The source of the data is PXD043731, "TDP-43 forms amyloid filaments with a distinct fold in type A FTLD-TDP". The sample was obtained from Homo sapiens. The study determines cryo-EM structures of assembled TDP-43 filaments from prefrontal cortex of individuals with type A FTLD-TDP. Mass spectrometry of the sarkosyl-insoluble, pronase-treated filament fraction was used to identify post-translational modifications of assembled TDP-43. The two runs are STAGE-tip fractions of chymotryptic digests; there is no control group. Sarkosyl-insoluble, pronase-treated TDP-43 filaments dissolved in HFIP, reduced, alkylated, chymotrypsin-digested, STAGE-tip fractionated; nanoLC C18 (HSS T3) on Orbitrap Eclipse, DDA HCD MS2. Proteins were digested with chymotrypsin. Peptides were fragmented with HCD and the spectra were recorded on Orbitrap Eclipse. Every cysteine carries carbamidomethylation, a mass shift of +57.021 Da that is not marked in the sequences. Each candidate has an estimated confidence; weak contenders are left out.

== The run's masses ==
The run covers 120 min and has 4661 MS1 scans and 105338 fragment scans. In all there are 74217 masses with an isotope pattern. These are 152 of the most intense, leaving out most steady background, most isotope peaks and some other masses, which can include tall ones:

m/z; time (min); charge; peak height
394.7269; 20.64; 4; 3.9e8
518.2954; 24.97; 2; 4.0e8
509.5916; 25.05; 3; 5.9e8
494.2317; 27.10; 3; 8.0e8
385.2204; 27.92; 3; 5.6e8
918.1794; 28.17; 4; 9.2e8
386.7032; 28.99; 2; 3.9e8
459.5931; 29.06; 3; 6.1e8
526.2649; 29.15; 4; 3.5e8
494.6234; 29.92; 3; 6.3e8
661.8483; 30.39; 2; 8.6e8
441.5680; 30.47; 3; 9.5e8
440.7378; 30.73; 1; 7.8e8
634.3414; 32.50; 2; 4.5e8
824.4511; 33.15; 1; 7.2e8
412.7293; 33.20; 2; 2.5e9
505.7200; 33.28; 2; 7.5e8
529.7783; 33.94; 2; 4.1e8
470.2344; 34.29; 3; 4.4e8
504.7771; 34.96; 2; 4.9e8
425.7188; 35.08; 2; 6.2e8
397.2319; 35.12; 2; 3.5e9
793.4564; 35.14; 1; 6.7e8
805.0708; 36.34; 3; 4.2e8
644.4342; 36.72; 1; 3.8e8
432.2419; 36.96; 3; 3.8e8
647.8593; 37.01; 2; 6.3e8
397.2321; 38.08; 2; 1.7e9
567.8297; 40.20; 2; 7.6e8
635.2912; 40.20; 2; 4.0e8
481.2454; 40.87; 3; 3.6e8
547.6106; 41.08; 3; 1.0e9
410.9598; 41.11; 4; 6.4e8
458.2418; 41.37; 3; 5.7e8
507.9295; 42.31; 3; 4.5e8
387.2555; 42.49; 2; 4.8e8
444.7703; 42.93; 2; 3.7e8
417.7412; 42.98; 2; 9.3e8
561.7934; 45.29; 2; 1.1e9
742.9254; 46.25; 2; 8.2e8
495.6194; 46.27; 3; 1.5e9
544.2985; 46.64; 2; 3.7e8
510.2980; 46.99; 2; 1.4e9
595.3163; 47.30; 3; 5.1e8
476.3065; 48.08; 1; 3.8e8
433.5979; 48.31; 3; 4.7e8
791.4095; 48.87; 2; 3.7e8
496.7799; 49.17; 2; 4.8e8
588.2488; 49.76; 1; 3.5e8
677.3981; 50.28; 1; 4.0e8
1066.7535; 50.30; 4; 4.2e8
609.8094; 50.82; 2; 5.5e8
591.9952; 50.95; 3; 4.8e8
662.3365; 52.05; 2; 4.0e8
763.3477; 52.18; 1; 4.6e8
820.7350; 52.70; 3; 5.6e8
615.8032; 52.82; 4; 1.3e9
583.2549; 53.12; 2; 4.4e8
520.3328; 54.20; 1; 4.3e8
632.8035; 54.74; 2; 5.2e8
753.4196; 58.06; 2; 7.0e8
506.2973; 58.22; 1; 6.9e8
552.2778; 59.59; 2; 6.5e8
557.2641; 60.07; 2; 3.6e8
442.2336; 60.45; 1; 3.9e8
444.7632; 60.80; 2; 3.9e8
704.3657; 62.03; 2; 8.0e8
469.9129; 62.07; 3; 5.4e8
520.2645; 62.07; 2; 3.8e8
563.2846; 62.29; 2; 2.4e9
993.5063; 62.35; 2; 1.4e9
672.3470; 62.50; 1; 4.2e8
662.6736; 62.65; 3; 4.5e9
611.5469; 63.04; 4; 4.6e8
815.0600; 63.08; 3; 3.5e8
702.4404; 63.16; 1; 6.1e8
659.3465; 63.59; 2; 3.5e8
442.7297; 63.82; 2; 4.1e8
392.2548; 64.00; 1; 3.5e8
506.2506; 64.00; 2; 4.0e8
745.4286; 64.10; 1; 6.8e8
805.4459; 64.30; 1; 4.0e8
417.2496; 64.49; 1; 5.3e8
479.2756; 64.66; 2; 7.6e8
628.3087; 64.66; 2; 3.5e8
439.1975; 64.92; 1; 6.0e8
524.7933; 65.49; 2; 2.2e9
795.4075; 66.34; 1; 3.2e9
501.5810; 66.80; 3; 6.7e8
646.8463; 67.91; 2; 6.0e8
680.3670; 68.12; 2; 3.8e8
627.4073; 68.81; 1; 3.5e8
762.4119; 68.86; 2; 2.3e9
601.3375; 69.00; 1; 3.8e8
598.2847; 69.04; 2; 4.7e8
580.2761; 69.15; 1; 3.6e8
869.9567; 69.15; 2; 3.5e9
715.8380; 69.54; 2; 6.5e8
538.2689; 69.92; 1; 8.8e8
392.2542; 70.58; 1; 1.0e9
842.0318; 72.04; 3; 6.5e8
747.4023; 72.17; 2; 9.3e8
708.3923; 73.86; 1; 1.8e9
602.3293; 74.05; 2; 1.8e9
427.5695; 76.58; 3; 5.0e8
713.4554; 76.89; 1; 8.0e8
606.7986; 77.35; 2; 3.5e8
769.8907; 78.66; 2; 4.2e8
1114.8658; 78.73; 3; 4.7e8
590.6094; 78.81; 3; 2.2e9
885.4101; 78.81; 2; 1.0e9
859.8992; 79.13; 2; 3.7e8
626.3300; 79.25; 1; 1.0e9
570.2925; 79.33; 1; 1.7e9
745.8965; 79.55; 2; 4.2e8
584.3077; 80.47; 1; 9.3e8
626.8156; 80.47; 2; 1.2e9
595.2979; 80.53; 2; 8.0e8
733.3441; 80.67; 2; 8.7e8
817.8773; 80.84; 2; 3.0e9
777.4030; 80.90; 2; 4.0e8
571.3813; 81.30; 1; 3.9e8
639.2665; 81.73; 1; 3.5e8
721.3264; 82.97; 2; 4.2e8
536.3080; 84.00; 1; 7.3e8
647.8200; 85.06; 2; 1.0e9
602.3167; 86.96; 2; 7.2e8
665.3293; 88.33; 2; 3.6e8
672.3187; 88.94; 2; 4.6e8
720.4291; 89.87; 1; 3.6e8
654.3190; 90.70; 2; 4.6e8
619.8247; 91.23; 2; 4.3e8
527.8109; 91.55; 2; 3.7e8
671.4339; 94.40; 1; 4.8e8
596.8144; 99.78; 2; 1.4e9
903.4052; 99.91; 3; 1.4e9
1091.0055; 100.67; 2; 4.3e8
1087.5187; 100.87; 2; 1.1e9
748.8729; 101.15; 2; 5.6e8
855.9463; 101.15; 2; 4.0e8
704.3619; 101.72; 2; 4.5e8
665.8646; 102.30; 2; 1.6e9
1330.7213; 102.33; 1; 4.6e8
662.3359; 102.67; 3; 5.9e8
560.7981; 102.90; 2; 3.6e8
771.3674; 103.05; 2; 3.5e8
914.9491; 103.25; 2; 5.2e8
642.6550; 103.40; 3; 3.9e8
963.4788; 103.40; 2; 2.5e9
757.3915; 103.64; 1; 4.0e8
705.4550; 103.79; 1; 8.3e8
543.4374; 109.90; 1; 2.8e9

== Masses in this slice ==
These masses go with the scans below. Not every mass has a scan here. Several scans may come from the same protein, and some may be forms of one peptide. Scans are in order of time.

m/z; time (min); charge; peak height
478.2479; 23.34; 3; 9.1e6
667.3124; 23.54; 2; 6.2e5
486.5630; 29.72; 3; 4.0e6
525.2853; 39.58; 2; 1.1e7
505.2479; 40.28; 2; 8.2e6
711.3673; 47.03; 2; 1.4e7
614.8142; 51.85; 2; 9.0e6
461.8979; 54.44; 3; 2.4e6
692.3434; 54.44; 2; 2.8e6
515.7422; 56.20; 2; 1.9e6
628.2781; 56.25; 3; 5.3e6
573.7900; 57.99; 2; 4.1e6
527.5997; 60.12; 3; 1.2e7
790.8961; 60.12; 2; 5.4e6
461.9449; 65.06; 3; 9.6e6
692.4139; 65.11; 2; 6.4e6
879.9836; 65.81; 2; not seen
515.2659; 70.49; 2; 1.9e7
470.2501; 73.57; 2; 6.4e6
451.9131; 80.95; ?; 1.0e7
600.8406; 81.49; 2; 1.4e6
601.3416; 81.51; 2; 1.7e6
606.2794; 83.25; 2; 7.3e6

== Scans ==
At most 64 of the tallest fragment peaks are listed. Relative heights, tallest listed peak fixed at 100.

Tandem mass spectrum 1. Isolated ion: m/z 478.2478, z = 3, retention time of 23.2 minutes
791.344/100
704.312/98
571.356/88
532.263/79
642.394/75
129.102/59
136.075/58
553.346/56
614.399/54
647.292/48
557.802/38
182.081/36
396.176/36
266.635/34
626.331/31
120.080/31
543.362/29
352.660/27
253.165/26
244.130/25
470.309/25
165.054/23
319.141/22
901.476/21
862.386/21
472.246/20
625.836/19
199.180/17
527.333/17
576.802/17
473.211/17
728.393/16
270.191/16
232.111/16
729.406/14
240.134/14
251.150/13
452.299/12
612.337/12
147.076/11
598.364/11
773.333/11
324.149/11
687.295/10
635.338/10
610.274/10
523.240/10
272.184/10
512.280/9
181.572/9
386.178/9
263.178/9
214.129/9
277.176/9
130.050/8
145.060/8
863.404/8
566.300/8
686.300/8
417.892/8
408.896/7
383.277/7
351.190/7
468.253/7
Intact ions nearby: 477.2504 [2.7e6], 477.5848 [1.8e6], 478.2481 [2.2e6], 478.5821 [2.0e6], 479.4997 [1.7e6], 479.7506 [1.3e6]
Assignment: LRISTASGDGRHY
Estimated confidence: very high
Protein: Guanine nucleotide-binding protein G(s) subunit alpha isoforms short (GNAS, P63092)
Fragment ions: [(136.08, "immonium Y"), (145.06, "internal SG"), (182.08, "y1"), (214.13, "internal GR"), (253.17, "b2-NH3"), (266.64, "y4++"), (270.19, "b2"), (277.18, "b5-H2O++"), (319.14, "y2"), (324.15, "y5++"), (351.19, "internal GRH"), (352.66, "y6++"), (383.28, "b3"), (386.18, "internal GDGR"), (396.18, "y7++"), (452.30, "b4-H2O"), (470.31, "b4"), (472.25, "precursor-H2O+++"), (473.21, "y9-H2O++"), (532.26, "y4"), (543.36, "a5"), (553.35, "b5-H2O"), (557.80, "b11++"), (571.36, "b5"), (614.40, "a6"), (626.33, "b12++"), (642.39, "b6"), (647.29, "y5"), (686.30, "y6-H2O"), (704.31, "y6"), (773.33, "y7-H2O"), (791.34, "y7"), (862.39, "y8"), (901.48, "b9")]

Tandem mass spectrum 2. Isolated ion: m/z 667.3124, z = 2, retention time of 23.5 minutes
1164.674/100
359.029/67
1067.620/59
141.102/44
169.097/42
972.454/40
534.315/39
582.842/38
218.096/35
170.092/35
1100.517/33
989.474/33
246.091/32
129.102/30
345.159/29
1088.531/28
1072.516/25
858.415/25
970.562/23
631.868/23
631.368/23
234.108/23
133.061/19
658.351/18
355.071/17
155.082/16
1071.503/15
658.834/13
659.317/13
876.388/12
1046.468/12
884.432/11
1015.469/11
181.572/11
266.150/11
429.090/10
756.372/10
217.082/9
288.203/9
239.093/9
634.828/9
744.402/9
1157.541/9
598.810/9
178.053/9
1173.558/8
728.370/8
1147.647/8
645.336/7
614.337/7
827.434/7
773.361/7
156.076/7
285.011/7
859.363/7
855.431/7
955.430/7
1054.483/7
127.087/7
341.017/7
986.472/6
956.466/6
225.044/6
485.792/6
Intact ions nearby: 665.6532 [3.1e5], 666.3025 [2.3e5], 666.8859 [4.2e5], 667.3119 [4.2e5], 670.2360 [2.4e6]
Assignment: NMVIREDNQTN
Estimated confidence: very high
Protein: Guanine nucleotide-binding protein G(s) subunit alpha isoforms short (GNAS, P63092)
Fragment ions: [(133.06, "y1"), (217.08, "y2-NH3"), (218.10, "a2"), (234.11, "y2"), (246.09, "b2"), (345.16, "b3"), (614.34, "b5"), (858.42, "b7"), (859.36, "y7-NH3"), (876.39, "y7"), (955.43, "b8-NH3"), (972.45, "b8"), (989.47, "y8"), (1071.50, "y9-NH3"), (1072.52, "a9"), (1088.53, "y9"), (1100.52, "b9")]

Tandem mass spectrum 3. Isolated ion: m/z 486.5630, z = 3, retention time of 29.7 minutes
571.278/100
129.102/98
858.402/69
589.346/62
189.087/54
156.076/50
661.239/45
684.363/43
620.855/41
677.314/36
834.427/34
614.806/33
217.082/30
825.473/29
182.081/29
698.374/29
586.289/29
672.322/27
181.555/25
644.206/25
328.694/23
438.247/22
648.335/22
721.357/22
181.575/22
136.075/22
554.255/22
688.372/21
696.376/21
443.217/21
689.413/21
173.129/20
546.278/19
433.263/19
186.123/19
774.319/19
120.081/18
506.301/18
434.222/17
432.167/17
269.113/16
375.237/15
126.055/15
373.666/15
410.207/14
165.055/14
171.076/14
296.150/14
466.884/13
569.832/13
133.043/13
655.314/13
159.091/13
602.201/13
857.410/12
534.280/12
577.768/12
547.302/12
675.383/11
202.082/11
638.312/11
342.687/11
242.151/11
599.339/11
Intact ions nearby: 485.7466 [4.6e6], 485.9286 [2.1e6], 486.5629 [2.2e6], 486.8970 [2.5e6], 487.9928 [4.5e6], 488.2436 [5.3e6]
Assignment: NDCRDIIQRMH
Estimated confidence: very high
Protein: Guanine nucleotide-binding protein G(s) subunit alpha isoforms short (GNAS, P63092) (or a close relative)
Fragment ions: [(133.04, "immonium C(cam)"), (156.08, "y1"), (202.08, "a2"), (342.69, "y5++"), (410.21, "y9+++"), (432.17, "internal DCR"), (443.22, "y3"), (554.26, "y4-NH3"), (571.28, "y4"), (577.77, "b9-NH3++"), (586.29, "b9++"), (614.81, "y9++"), (644.21, "b5-NH3"), (661.24, "b5"), (672.32, "y10++"), (684.36, "y5"), (774.32, "b6")]

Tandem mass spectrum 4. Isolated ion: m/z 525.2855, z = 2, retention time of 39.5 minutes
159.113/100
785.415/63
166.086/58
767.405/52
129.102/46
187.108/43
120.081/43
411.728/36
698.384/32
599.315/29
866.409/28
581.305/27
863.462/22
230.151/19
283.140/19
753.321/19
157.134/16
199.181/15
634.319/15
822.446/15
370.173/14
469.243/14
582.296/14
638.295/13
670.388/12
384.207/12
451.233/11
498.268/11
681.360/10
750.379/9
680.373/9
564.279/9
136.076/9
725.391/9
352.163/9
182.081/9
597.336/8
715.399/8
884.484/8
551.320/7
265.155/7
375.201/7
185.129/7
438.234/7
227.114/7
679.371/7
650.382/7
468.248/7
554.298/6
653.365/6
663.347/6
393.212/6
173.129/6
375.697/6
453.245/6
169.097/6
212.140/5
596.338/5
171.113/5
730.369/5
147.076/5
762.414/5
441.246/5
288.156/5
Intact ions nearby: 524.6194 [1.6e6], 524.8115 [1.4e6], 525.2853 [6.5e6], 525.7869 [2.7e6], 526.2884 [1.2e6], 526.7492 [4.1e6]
Assignment: SVTKPANSVF
Estimated confidence: very high
Protein: Zinc finger CCCH-type antiviral protein 1 (ZC3HAV1, Q7Z2W4)
Fragment ions: [(120.08, "immonium F"), (159.11, "a2"), (166.09, "y1"), (169.10, "b2-H2O"), (187.11, "b2"), (212.14, "internal TK-H2O"), (230.15, "internal TK"), (265.16, "y2"), (283.14, "internal PAN"), (288.16, "b3"), (370.17, "internal PANS"), (384.21, "b8-H2O++"), (393.21, "b8++"), (469.24, "internal PANSV"), (634.32, "y6"), (670.39, "a7"), (680.37, "b7-H2O"), (681.36, "b7-NH3"), (698.38, "b7"), (762.41, "y7"), (767.41, "b8-H2O"), (785.42, "b8"), (863.46, "y8"), (884.48, "b9")]

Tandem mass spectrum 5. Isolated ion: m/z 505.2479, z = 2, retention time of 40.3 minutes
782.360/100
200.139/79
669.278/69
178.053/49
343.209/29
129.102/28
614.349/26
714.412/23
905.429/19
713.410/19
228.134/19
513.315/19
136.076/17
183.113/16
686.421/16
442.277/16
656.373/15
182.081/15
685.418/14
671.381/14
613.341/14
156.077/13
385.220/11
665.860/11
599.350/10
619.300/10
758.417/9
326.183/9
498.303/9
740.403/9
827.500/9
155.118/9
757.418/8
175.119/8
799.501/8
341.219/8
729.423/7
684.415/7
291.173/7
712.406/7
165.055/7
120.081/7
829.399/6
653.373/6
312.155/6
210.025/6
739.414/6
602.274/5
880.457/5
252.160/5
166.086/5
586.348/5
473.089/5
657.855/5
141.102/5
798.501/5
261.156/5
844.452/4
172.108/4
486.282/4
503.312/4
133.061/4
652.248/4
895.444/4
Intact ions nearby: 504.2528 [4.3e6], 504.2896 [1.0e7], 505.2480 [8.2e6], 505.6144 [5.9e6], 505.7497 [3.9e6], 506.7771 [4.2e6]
Assignment: NLLGRCNY
Estimated confidence: very high
Protein: Zinc finger CCCH-type antiviral protein 1 (ZC3HAV1, Q7Z2W4)
Fragment ions: [(136.08, "immonium Y"), (182.08, "y1"), (200.14, "a2"), (228.13, "b2"), (341.22, "b3"), (652.25, "y5-NH3"), (669.28, "y5"), (782.36, "y6"), (895.44, "y7")]

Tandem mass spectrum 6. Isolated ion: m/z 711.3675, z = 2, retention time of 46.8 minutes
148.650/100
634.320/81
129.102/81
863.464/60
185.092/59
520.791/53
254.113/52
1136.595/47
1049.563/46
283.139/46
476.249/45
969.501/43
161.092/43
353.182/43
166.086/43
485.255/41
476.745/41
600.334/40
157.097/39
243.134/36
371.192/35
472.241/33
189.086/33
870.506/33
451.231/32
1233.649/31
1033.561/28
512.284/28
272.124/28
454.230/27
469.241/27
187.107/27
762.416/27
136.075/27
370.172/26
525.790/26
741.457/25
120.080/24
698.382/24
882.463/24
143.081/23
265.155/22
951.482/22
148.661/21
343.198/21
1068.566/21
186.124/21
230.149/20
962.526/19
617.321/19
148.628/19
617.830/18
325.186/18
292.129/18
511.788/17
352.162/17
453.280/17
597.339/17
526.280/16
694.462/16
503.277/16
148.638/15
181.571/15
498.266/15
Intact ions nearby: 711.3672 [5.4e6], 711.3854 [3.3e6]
Against scan 4, the neutral mass is about 372.16 Da heavier. Recurring here: that scan's y1, y2, y6, y7 and y8.
Assignment: STPSSVTKPANSVF
Estimated confidence: very high
Protein: Zinc finger CCCH-type antiviral protein 1 (ZC3HAV1, Q7Z2W4)
Fragment ions: [(120.08, "immonium F"), (161.09, "a2"), (166.09, "y1"), (189.09, "b2"), (254.11, "internal PSS-H2O"), (265.16, "y2"), (272.12, "internal PSS"), (283.14, "internal PAN"), (370.17, "internal PANS"), (371.19, "internal PSSV"), (469.24, "internal PANSV"), (472.24, "internal PSSVT"), (600.33, "internal PSSVTK"), (634.32, "y6"), (762.42, "y7"), (863.46, "y8"), (962.53, "y9"), (1049.56, "y10"), (1136.60, "y11"), (1233.65, "y12")]

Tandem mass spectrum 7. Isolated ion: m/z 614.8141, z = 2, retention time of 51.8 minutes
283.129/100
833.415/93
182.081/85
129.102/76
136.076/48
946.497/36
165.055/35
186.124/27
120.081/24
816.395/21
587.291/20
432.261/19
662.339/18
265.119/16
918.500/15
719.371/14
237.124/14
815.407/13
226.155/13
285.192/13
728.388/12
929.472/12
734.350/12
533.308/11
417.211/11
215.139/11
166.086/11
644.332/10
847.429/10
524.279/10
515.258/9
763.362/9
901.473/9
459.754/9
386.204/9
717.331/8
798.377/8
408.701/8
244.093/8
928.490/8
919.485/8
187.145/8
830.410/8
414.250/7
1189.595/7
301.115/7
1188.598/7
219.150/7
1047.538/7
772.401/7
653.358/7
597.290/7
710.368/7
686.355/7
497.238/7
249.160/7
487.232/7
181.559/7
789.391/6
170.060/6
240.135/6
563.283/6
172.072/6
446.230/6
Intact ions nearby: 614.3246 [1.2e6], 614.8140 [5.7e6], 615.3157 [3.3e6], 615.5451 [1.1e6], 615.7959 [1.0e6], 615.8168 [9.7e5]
Assignment: VGKFTEGNITY
Estimated confidence: very high
Protein: Zinc finger CCCH-type antiviral protein 1 (ZC3HAV1, Q7Z2W4)
Fragment ions: [(120.08, "immonium F"), (129.10, "a2"), (136.08, "immonium Y"), (172.07, "internal GN"), (182.08, "y1"), (186.12, "internal GK"), (187.15, "internal IT-CO"), (215.14, "internal IT"), (265.12, "y2-H2O"), (283.13, "y2"), (285.19, "b3"), (301.12, "internal EGN"), (386.20, "internal GNIT"), (408.70, "b8-NH3++"), (414.25, "b4-H2O"), (417.21, "b8++"), (432.26, "b4"), (524.28, "b10++"), (533.31, "b5"), (719.37, "b7"), (815.41, "b8-H2O"), (816.40, "b8-NH3"), (833.42, "b8"), (918.50, "a9"), (928.49, "b9-H2O"), (929.47, "b9-NH3"), (946.50, "b9"), (1047.54, "b10")]

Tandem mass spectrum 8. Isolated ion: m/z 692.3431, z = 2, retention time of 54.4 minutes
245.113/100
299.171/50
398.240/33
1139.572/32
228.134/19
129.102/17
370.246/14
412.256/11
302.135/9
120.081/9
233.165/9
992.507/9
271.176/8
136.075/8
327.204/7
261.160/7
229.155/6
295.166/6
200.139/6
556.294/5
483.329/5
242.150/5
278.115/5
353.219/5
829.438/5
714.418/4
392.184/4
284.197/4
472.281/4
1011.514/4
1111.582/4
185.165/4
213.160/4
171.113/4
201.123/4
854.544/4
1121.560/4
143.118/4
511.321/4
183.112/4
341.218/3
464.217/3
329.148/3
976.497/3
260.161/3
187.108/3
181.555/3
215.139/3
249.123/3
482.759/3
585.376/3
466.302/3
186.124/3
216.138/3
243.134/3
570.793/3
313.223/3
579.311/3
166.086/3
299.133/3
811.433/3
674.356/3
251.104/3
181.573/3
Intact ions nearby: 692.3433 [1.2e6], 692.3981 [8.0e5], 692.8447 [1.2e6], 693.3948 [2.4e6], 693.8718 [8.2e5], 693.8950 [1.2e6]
Assignment: AGKSKIEDYFPE
Estimated confidence: very high
Protein: Guanine nucleotide-binding protein G(s) subunit alpha isoforms short (GNAS, P63092) (or a close relative)
Fragment ions: [(120.08, "immonium F"), (136.08, "immonium Y"), (245.11, "y2"), (392.18, "y3"), (472.28, "b5"), (585.38, "b6"), (714.42, "b7"), (811.43, "b8-H2O"), (829.44, "b8"), (992.51, "b9"), (1111.58, "a10"), (1121.56, "b10-H2O"), (1139.57, "b10")]

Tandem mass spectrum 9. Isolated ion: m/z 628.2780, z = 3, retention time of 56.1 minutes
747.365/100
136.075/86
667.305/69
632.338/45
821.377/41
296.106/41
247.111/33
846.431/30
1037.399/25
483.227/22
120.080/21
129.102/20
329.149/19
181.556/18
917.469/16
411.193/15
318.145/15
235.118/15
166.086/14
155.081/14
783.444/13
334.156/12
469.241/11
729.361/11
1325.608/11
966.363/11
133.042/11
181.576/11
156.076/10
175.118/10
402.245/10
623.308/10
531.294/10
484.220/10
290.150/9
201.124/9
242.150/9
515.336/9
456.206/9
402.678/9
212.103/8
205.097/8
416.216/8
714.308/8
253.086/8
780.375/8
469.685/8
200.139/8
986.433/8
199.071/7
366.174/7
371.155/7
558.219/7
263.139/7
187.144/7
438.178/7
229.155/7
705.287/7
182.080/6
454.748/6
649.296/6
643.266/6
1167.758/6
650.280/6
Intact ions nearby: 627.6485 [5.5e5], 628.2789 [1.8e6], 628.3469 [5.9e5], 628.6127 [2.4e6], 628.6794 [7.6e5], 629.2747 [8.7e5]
Assignment: CYPHFTCAVDTENIR
Estimated confidence: very high
Protein: Guanine nucleotide-binding protein G(s) subunit alpha isoforms short (GNAS, P63092) (or a close relative)
Fragment ions: [(120.08, "immonium F"), (133.04, "a1"), (136.08, "immonium Y"), (175.12, "y1"), (235.12, "internal PH"), (296.11, "a2"), (402.25, "y3"), (531.29, "y4"), (558.22, "b4"), (632.34, "y5"), (643.27, "internal PHFTC"), (705.29, "b5"), (714.31, "internal PHFTCA"), (729.36, "y6-H2O"), (747.37, "y6"), (780.38, "y13++"), (846.43, "y7"), (917.47, "y8"), (966.36, "b7"), (1037.40, "b8"), (1325.61, "y11")]

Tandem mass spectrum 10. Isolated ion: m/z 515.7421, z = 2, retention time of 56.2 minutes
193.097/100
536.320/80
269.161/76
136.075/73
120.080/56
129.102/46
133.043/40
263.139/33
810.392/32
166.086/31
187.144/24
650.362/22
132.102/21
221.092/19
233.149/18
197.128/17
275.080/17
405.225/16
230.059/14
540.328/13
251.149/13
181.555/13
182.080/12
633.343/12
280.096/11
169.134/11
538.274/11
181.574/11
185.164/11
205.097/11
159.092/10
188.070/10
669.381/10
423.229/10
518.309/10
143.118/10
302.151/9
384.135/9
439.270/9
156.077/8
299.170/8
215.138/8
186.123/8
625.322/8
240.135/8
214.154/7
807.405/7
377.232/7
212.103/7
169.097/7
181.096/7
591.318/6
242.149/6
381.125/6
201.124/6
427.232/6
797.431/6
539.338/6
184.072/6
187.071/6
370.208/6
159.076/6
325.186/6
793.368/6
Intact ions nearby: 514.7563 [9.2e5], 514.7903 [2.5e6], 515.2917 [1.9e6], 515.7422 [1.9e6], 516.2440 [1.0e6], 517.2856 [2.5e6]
Assignment: GYCNPGIHL
Estimated confidence: very high
Protein: Zinc finger CCCH-type antiviral protein 1 (ZC3HAV1, Q7Z2W4)
Fragment ions: [(132.10, "y1"), (133.04, "immonium C(cam)"), (136.08, "immonium Y"), (193.10, "a2"), (212.10, "internal NP"), (221.09, "b2"), (251.15, "y2-H2O"), (269.16, "y2"), (275.08, "internal CN"), (381.13, "b3"), (405.23, "internal PGIH"), (439.27, "y4"), (536.32, "y5"), (633.34, "y6-NH3"), (650.36, "y6"), (793.37, "y7-NH3"), (810.39, "y7")]

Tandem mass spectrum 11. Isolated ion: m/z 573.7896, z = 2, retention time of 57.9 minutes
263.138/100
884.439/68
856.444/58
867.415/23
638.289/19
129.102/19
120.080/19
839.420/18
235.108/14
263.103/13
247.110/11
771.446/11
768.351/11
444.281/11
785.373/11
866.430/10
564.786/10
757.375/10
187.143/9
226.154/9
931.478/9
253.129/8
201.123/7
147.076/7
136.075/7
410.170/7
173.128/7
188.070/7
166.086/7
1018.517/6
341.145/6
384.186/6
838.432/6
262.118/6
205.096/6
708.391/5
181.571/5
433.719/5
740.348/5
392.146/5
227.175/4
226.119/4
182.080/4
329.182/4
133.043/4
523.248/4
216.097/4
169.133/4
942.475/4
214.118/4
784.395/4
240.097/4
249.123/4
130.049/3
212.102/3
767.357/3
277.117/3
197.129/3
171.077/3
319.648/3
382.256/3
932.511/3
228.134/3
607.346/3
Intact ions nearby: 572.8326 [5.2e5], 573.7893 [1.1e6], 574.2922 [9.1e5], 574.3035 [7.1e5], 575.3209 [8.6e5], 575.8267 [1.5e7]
Assignment: QSCPRGVVPF
Estimated confidence: very high
Protein: Zinc finger CCCH-type antiviral protein 1 (ZC3HAV1, Q7Z2W4)
Fragment ions: [(120.08, "immonium F"), (133.04, "immonium C(cam)"), (166.09, "y1"), (169.13, "internal VP-CO"), (197.13, "internal VP"), (216.10, "b2"), (263.14, "y2"), (384.19, "b7-H2O++"), (433.72, "b8-H2O++"), (564.79, "precursor-H2O++"), (757.38, "a7"), (767.36, "b7-H2O"), (768.35, "b7-NH3"), (771.45, "y7"), (785.37, "b7"), (856.44, "a8"), (866.43, "b8-H2O"), (867.42, "b8-NH3"), (884.44, "b8"), (931.48, "y8"), (1018.52, "y9")]

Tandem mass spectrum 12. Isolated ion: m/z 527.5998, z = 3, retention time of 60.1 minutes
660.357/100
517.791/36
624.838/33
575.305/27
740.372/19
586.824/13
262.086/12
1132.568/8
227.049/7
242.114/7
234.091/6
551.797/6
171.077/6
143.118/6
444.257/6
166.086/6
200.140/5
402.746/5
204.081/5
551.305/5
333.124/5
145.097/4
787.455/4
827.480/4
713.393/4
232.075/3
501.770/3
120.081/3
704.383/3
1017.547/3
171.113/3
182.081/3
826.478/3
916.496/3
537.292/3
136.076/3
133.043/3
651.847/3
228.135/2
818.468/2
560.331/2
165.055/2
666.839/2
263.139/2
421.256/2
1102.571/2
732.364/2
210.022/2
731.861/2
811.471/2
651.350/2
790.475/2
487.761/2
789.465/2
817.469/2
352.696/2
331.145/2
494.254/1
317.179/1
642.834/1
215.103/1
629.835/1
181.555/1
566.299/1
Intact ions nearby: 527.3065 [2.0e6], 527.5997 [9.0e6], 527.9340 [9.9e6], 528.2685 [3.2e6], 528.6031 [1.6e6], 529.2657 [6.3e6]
Assignment: TCAVDTENIRRVF
Estimated confidence: very high
Protein: Guanine nucleotide-binding protein G(s) subunit alpha isoforms short (GNAS, P63092) (or a close relative)
Fragment ions: [(120.08, "immonium F"), (133.04, "immonium C(cam)"), (143.12, "internal AV-CO"), (166.09, "y1"), (171.11, "internal AV"), (200.14, "internal NI-CO"), (204.08, "internal CA-CO"), (215.10, "internal VD"), (228.14, "internal NI"), (232.08, "internal CA"), (234.09, "a2"), (262.09, "b2"), (331.15, "internal CAV"), (333.12, "b3"), (402.75, "y6++"), (421.26, "y3"), (517.79, "y8++"), (560.33, "y4-NH3"), (566.30, "y9-H2O++"), (575.31, "y9++"), (624.84, "y10++"), (651.35, "y11-H2O++"), (651.85, "y11-NH3++"), (660.36, "y11++"), (731.86, "y12-NH3++"), (732.36, "y12-NH3++ M+1"), (740.37, "y12++"), (787.46, "y6-NH3"), (916.50, "y7-NH3"), (1017.55, "y8-NH3"), (1132.57, "y9-NH3")]

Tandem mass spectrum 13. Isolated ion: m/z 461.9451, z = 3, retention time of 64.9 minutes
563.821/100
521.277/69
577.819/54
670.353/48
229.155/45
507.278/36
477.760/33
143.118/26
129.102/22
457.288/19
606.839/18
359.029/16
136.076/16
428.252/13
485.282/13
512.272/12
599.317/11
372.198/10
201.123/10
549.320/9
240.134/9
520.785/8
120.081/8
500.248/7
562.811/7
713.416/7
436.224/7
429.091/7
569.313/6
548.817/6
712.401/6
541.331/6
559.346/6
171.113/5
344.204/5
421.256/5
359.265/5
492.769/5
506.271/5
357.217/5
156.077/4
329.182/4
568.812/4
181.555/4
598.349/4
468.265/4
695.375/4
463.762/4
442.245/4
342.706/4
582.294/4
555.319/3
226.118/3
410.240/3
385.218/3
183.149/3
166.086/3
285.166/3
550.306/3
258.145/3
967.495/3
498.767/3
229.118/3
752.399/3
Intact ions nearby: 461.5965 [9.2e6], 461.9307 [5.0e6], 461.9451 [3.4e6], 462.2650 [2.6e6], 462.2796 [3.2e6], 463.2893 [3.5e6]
Assignment: LNKQDLLAEKVL
Estimated confidence: high
Protein: Guanine nucleotide-binding protein G(s) subunit alpha isoforms short (GNAS, P63092)
Fragment ions: [(359.27, "y3"), (541.33, "y5-H2O"), (559.35, "y5"), (568.81, "b10-NH3++"), (582.29, "b5-NH3"), (599.32, "b5"), (695.38, "b6-NH3"), (712.40, "b6")]

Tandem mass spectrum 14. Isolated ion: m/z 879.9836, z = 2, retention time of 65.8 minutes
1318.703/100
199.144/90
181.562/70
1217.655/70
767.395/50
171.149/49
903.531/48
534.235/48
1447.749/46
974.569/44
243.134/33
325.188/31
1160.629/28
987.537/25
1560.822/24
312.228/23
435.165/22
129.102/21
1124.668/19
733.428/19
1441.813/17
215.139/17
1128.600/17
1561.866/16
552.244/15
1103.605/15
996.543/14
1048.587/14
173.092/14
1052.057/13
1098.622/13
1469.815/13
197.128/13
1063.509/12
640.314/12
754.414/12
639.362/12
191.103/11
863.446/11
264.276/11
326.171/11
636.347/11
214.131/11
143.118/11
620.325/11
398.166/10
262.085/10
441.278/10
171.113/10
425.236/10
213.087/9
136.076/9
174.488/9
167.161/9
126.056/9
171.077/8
Assignment: VVLETGGEAGITRSVVAT
Estimated confidence: very high
Protein: Zinc finger CCCH-type antiviral protein 1 (ZC3HAV1, Q7Z2W4)
Fragment ions: [(143.12, "internal GI-CO"), (171.11, "internal GI"), (171.15, "a2"), (173.09, "y2-H2O"), (191.10, "y2"), (197.13, "internal IT-H2O"), (199.14, "b2"), (215.14, "internal IT"), (243.13, "internal LE"), (312.23, "b3"), (441.28, "b4"), (733.43, "y7"), (767.40, "b8-H2O"), (903.53, "y9"), (974.57, "y10"), (1103.61, "y11"), (1160.63, "y12"), (1217.66, "y13"), (1318.70, "y14"), (1441.81, "a15"), (1447.75, "y15"), (1469.82, "b15"), (1560.82, "y16")]

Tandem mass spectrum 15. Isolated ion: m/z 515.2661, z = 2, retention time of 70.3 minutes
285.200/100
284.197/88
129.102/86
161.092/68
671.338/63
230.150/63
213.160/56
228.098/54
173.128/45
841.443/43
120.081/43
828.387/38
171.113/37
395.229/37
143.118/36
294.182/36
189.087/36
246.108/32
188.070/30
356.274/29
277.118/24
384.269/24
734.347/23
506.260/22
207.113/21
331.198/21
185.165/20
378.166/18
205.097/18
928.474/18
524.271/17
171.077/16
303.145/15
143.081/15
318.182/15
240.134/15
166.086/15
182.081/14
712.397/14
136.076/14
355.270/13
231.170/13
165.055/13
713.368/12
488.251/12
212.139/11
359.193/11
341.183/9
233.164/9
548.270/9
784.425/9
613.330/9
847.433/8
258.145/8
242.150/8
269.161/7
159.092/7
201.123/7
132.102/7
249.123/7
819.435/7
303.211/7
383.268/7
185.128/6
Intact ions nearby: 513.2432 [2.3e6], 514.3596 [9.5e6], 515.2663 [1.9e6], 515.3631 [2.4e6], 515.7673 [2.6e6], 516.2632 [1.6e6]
Assignment: TSGIFETKF
Estimated confidence: very high
Protein: Guanine nucleotide-binding protein G(s) subunit alpha isoforms short (GNAS, P63092)
Fragment ions: [(120.08, "immonium F"), (161.09, "a2"), (166.09, "y1"), (171.08, "b2-H2O"), (189.09, "b2"), (228.10, "b3-H2O"), (240.13, "internal SGI-H2O"), (246.11, "b3"), (258.15, "internal SGI"), (294.18, "y2"), (318.18, "internal GIF"), (331.20, "a4"), (341.18, "b4-H2O"), (359.19, "b4"), (378.17, "internal FET"), (395.23, "y3"), (488.25, "b5-H2O"), (506.26, "b5"), (524.27, "y4"), (671.34, "y5"), (784.43, "y6"), (841.44, "y7"), (928.47, "y8")]

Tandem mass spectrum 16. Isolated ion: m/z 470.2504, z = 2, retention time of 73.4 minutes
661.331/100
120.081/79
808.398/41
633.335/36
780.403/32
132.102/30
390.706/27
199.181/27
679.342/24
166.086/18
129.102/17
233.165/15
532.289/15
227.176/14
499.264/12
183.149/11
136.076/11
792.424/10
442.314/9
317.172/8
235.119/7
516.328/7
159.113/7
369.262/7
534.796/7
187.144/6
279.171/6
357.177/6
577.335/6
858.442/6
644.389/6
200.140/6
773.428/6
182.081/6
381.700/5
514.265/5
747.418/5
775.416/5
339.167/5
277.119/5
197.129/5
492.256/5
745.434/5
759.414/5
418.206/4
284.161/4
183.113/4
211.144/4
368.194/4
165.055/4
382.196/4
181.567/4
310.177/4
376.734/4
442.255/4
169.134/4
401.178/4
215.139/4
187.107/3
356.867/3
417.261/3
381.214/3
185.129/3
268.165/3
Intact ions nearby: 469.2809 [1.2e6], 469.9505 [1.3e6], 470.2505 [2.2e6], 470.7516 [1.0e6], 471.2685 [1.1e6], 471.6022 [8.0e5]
Assignment: FIRDEFL
Estimated confidence: high
Protein: Guanine nucleotide-binding protein G(s) subunit alpha isoforms short (GNAS, P63092)
Fragment ions: [(120.08, "immonium F"), (132.10, "y1"), (233.17, "a2"), (277.12, "internal EF"), (279.17, "y2"), (401.18, "internal RDE"), (417.26, "b3"), (514.27, "internal IRDE"), (532.29, "b4"), (633.34, "a5"), (661.33, "b5"), (679.34, "y5"), (780.40, "a6"), (792.42, "y6"), (808.40, "b6")]

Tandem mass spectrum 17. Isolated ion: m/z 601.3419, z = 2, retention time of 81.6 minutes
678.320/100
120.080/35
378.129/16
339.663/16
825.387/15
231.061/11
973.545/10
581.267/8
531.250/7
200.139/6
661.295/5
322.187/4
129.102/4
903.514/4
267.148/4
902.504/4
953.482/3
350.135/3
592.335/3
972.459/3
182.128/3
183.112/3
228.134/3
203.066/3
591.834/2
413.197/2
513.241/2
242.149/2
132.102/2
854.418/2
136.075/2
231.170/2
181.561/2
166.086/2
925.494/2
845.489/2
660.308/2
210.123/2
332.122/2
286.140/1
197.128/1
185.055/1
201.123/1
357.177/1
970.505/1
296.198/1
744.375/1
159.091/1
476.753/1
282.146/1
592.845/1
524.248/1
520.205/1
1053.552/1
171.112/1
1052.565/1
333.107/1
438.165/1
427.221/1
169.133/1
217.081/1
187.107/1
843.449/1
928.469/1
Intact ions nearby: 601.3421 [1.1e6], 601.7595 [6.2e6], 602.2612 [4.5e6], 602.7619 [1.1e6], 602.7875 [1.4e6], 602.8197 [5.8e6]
Assignment: QVAGPDRFVVL picked at isotope +1
Estimated confidence: high
Protein: Zinc finger CCCH-type antiviral protein 1 (ZC3HAV1, Q7Z2W4)
Fragment ions: [(120.08, "immonium F"), (132.10, "y1"), (200.14, "a2"), (210.12, "b2-H2O"), (228.13, "b2"), (231.17, "y2"), (282.15, "b3-NH3"), (427.22, "b8-H2O++"), (476.75, "b9-H2O++"), (591.83, "precursor-H2O++"), (592.34, "precursor-H2O++ M+1"), (845.49, "y7"), (854.42, "b8-NH3"), (902.50, "y8"), (903.51, "y8 M+1"), (953.48, "b9-NH3"), (970.51, "b9"), (973.55, "y9")]

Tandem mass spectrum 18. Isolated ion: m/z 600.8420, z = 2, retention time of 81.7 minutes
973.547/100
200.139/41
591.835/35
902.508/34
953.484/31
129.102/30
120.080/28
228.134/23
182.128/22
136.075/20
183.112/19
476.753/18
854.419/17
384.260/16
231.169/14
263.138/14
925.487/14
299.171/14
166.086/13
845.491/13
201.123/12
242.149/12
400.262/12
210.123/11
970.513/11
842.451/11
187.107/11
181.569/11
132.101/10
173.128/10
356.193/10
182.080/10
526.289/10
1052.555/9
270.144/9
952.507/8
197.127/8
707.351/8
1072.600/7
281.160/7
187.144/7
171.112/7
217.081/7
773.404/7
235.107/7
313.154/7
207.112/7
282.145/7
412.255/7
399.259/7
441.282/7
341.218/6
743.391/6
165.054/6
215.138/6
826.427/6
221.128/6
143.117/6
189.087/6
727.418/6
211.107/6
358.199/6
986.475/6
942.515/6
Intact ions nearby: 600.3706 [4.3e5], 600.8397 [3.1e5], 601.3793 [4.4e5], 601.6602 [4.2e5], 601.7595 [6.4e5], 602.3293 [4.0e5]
Assignment: QVAGPDRFVVL
Estimated confidence: very high
Protein: Zinc finger CCCH-type antiviral protein 1 (ZC3HAV1, Q7Z2W4)
Fragment ions: [(120.08, "immonium F"), (132.10, "y1"), (143.12, "internal VA-CO"), (171.11, "internal VA"), (200.14, "a2"), (210.12, "b2-H2O"), (211.11, "b2-NH3"), (228.13, "b2"), (231.17, "y2"), (281.16, "b3-H2O"), (282.15, "b3-NH3"), (299.17, "b3"), (356.19, "b4"), (476.75, "b9-H2O++"), (526.29, "b10-H2O++"), (591.84, "precursor-H2O++"), (707.35, "b7-NH3"), (845.49, "y7"), (854.42, "b8-NH3"), (902.51, "y8"), (942.52, "a9"), (952.51, "b9-H2O"), (953.48, "b9-NH3"), (970.51, "b9"), (973.55, "y9"), (1052.56, "b10-NH3"), (1072.60, "y10")]

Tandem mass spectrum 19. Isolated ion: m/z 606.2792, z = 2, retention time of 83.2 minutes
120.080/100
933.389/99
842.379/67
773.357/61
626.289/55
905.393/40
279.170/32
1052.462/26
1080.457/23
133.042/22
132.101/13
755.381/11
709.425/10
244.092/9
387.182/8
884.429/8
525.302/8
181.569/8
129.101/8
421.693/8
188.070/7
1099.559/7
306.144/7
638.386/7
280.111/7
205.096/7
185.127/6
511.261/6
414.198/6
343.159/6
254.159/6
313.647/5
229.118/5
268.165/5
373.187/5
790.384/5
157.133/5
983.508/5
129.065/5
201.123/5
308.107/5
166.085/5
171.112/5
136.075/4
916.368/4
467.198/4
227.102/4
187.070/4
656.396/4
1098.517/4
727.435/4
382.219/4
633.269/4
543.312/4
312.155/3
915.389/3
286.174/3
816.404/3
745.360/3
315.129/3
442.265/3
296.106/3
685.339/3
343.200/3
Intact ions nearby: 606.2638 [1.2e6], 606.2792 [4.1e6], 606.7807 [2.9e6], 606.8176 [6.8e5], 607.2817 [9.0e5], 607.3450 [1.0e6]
Assignment: RPQEDFCFL
Estimated confidence: very high
Protein: Zinc finger CCCH-type antiviral protein 1 (ZC3HAV1, Q7Z2W4)
Fragment ions: [(120.08, "immonium F"), (132.10, "y1"), (133.04, "immonium C(cam)"), (254.16, "b2"), (279.17, "y2"), (280.11, "internal FC-CO"), (308.11, "internal FC"), (313.65, "b5++"), (382.22, "b3"), (387.18, "b6++"), (467.20, "b7++"), (511.26, "b4"), (626.29, "b5"), (745.36, "a6"), (773.36, "b6"), (905.39, "a7"), (916.37, "b7-NH3"), (933.39, "b7"), (1052.46, "a8"), (1080.46, "b8")]

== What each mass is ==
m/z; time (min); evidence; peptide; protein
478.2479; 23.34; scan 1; LRISTASGDGRHY; GNAS
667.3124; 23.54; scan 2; NMVIREDNQTN; GNAS
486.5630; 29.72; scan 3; NDCRDIIQRMH; GNAS (or a close relative)
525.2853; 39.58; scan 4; SVTKPANSVF; ZC3HAV1
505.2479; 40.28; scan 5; NLLGRCNY; ZC3HAV1
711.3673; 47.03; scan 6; STPSSVTKPANSVF; ZC3HAV1
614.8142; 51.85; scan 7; VGKFTEGNITY; ZC3HAV1
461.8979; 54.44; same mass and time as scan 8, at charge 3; AGKSKIEDYFPE; GNAS (or a close relative)
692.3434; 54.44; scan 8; AGKSKIEDYFPE; GNAS (or a close relative)
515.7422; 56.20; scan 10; GYCNPGIHL; ZC3HAV1
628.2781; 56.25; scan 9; CYPHFTCAVDTENIR; GNAS (or a close relative)
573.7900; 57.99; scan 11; QSCPRGVVPF; ZC3HAV1
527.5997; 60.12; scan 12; TCAVDTENIRRVF; GNAS (or a close relative)
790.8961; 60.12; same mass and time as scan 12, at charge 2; TCAVDTENIRRVF; GNAS (or a close relative)
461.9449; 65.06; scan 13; LNKQDLLAEKVL; GNAS
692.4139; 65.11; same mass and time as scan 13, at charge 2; LNKQDLLAEKVL; GNAS
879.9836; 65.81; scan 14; VVLETGGEAGITRSVVAT; ZC3HAV1
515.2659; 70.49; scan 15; TSGIFETKF; GNAS
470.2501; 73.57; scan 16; FIRDEFL; GNAS
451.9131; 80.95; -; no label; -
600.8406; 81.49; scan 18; QVAGPDRFVVL; ZC3HAV1
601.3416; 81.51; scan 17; QVAGPDRFVVL picked at isotope +1; ZC3HAV1
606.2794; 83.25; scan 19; RPQEDFCFL; ZC3HAV1

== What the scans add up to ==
- Scans 1, 2, 3, 8, 9, 12, 13, 15 and 16: 9 peptides of Guanine nucleotide-binding protein G(s) subunit alpha isoforms short (GNAS, P63092). These scans cover residues 204-212, 254-264, 291-314 and 340-387 of its 394 residues. 4 of the peptides could also come from a close relative.
- Scans 4, 5, 6, 7, 10, 11, 14, 17, 18 and 19: 9 peptides of Zinc finger CCCH-type antiviral protein 1 (ZC3HAV1, Q7Z2W4). These scans cover residues 42-67, 91-98, 558-566, 590-603, 643-652, 715-723 and 847-857 of its 902 residues.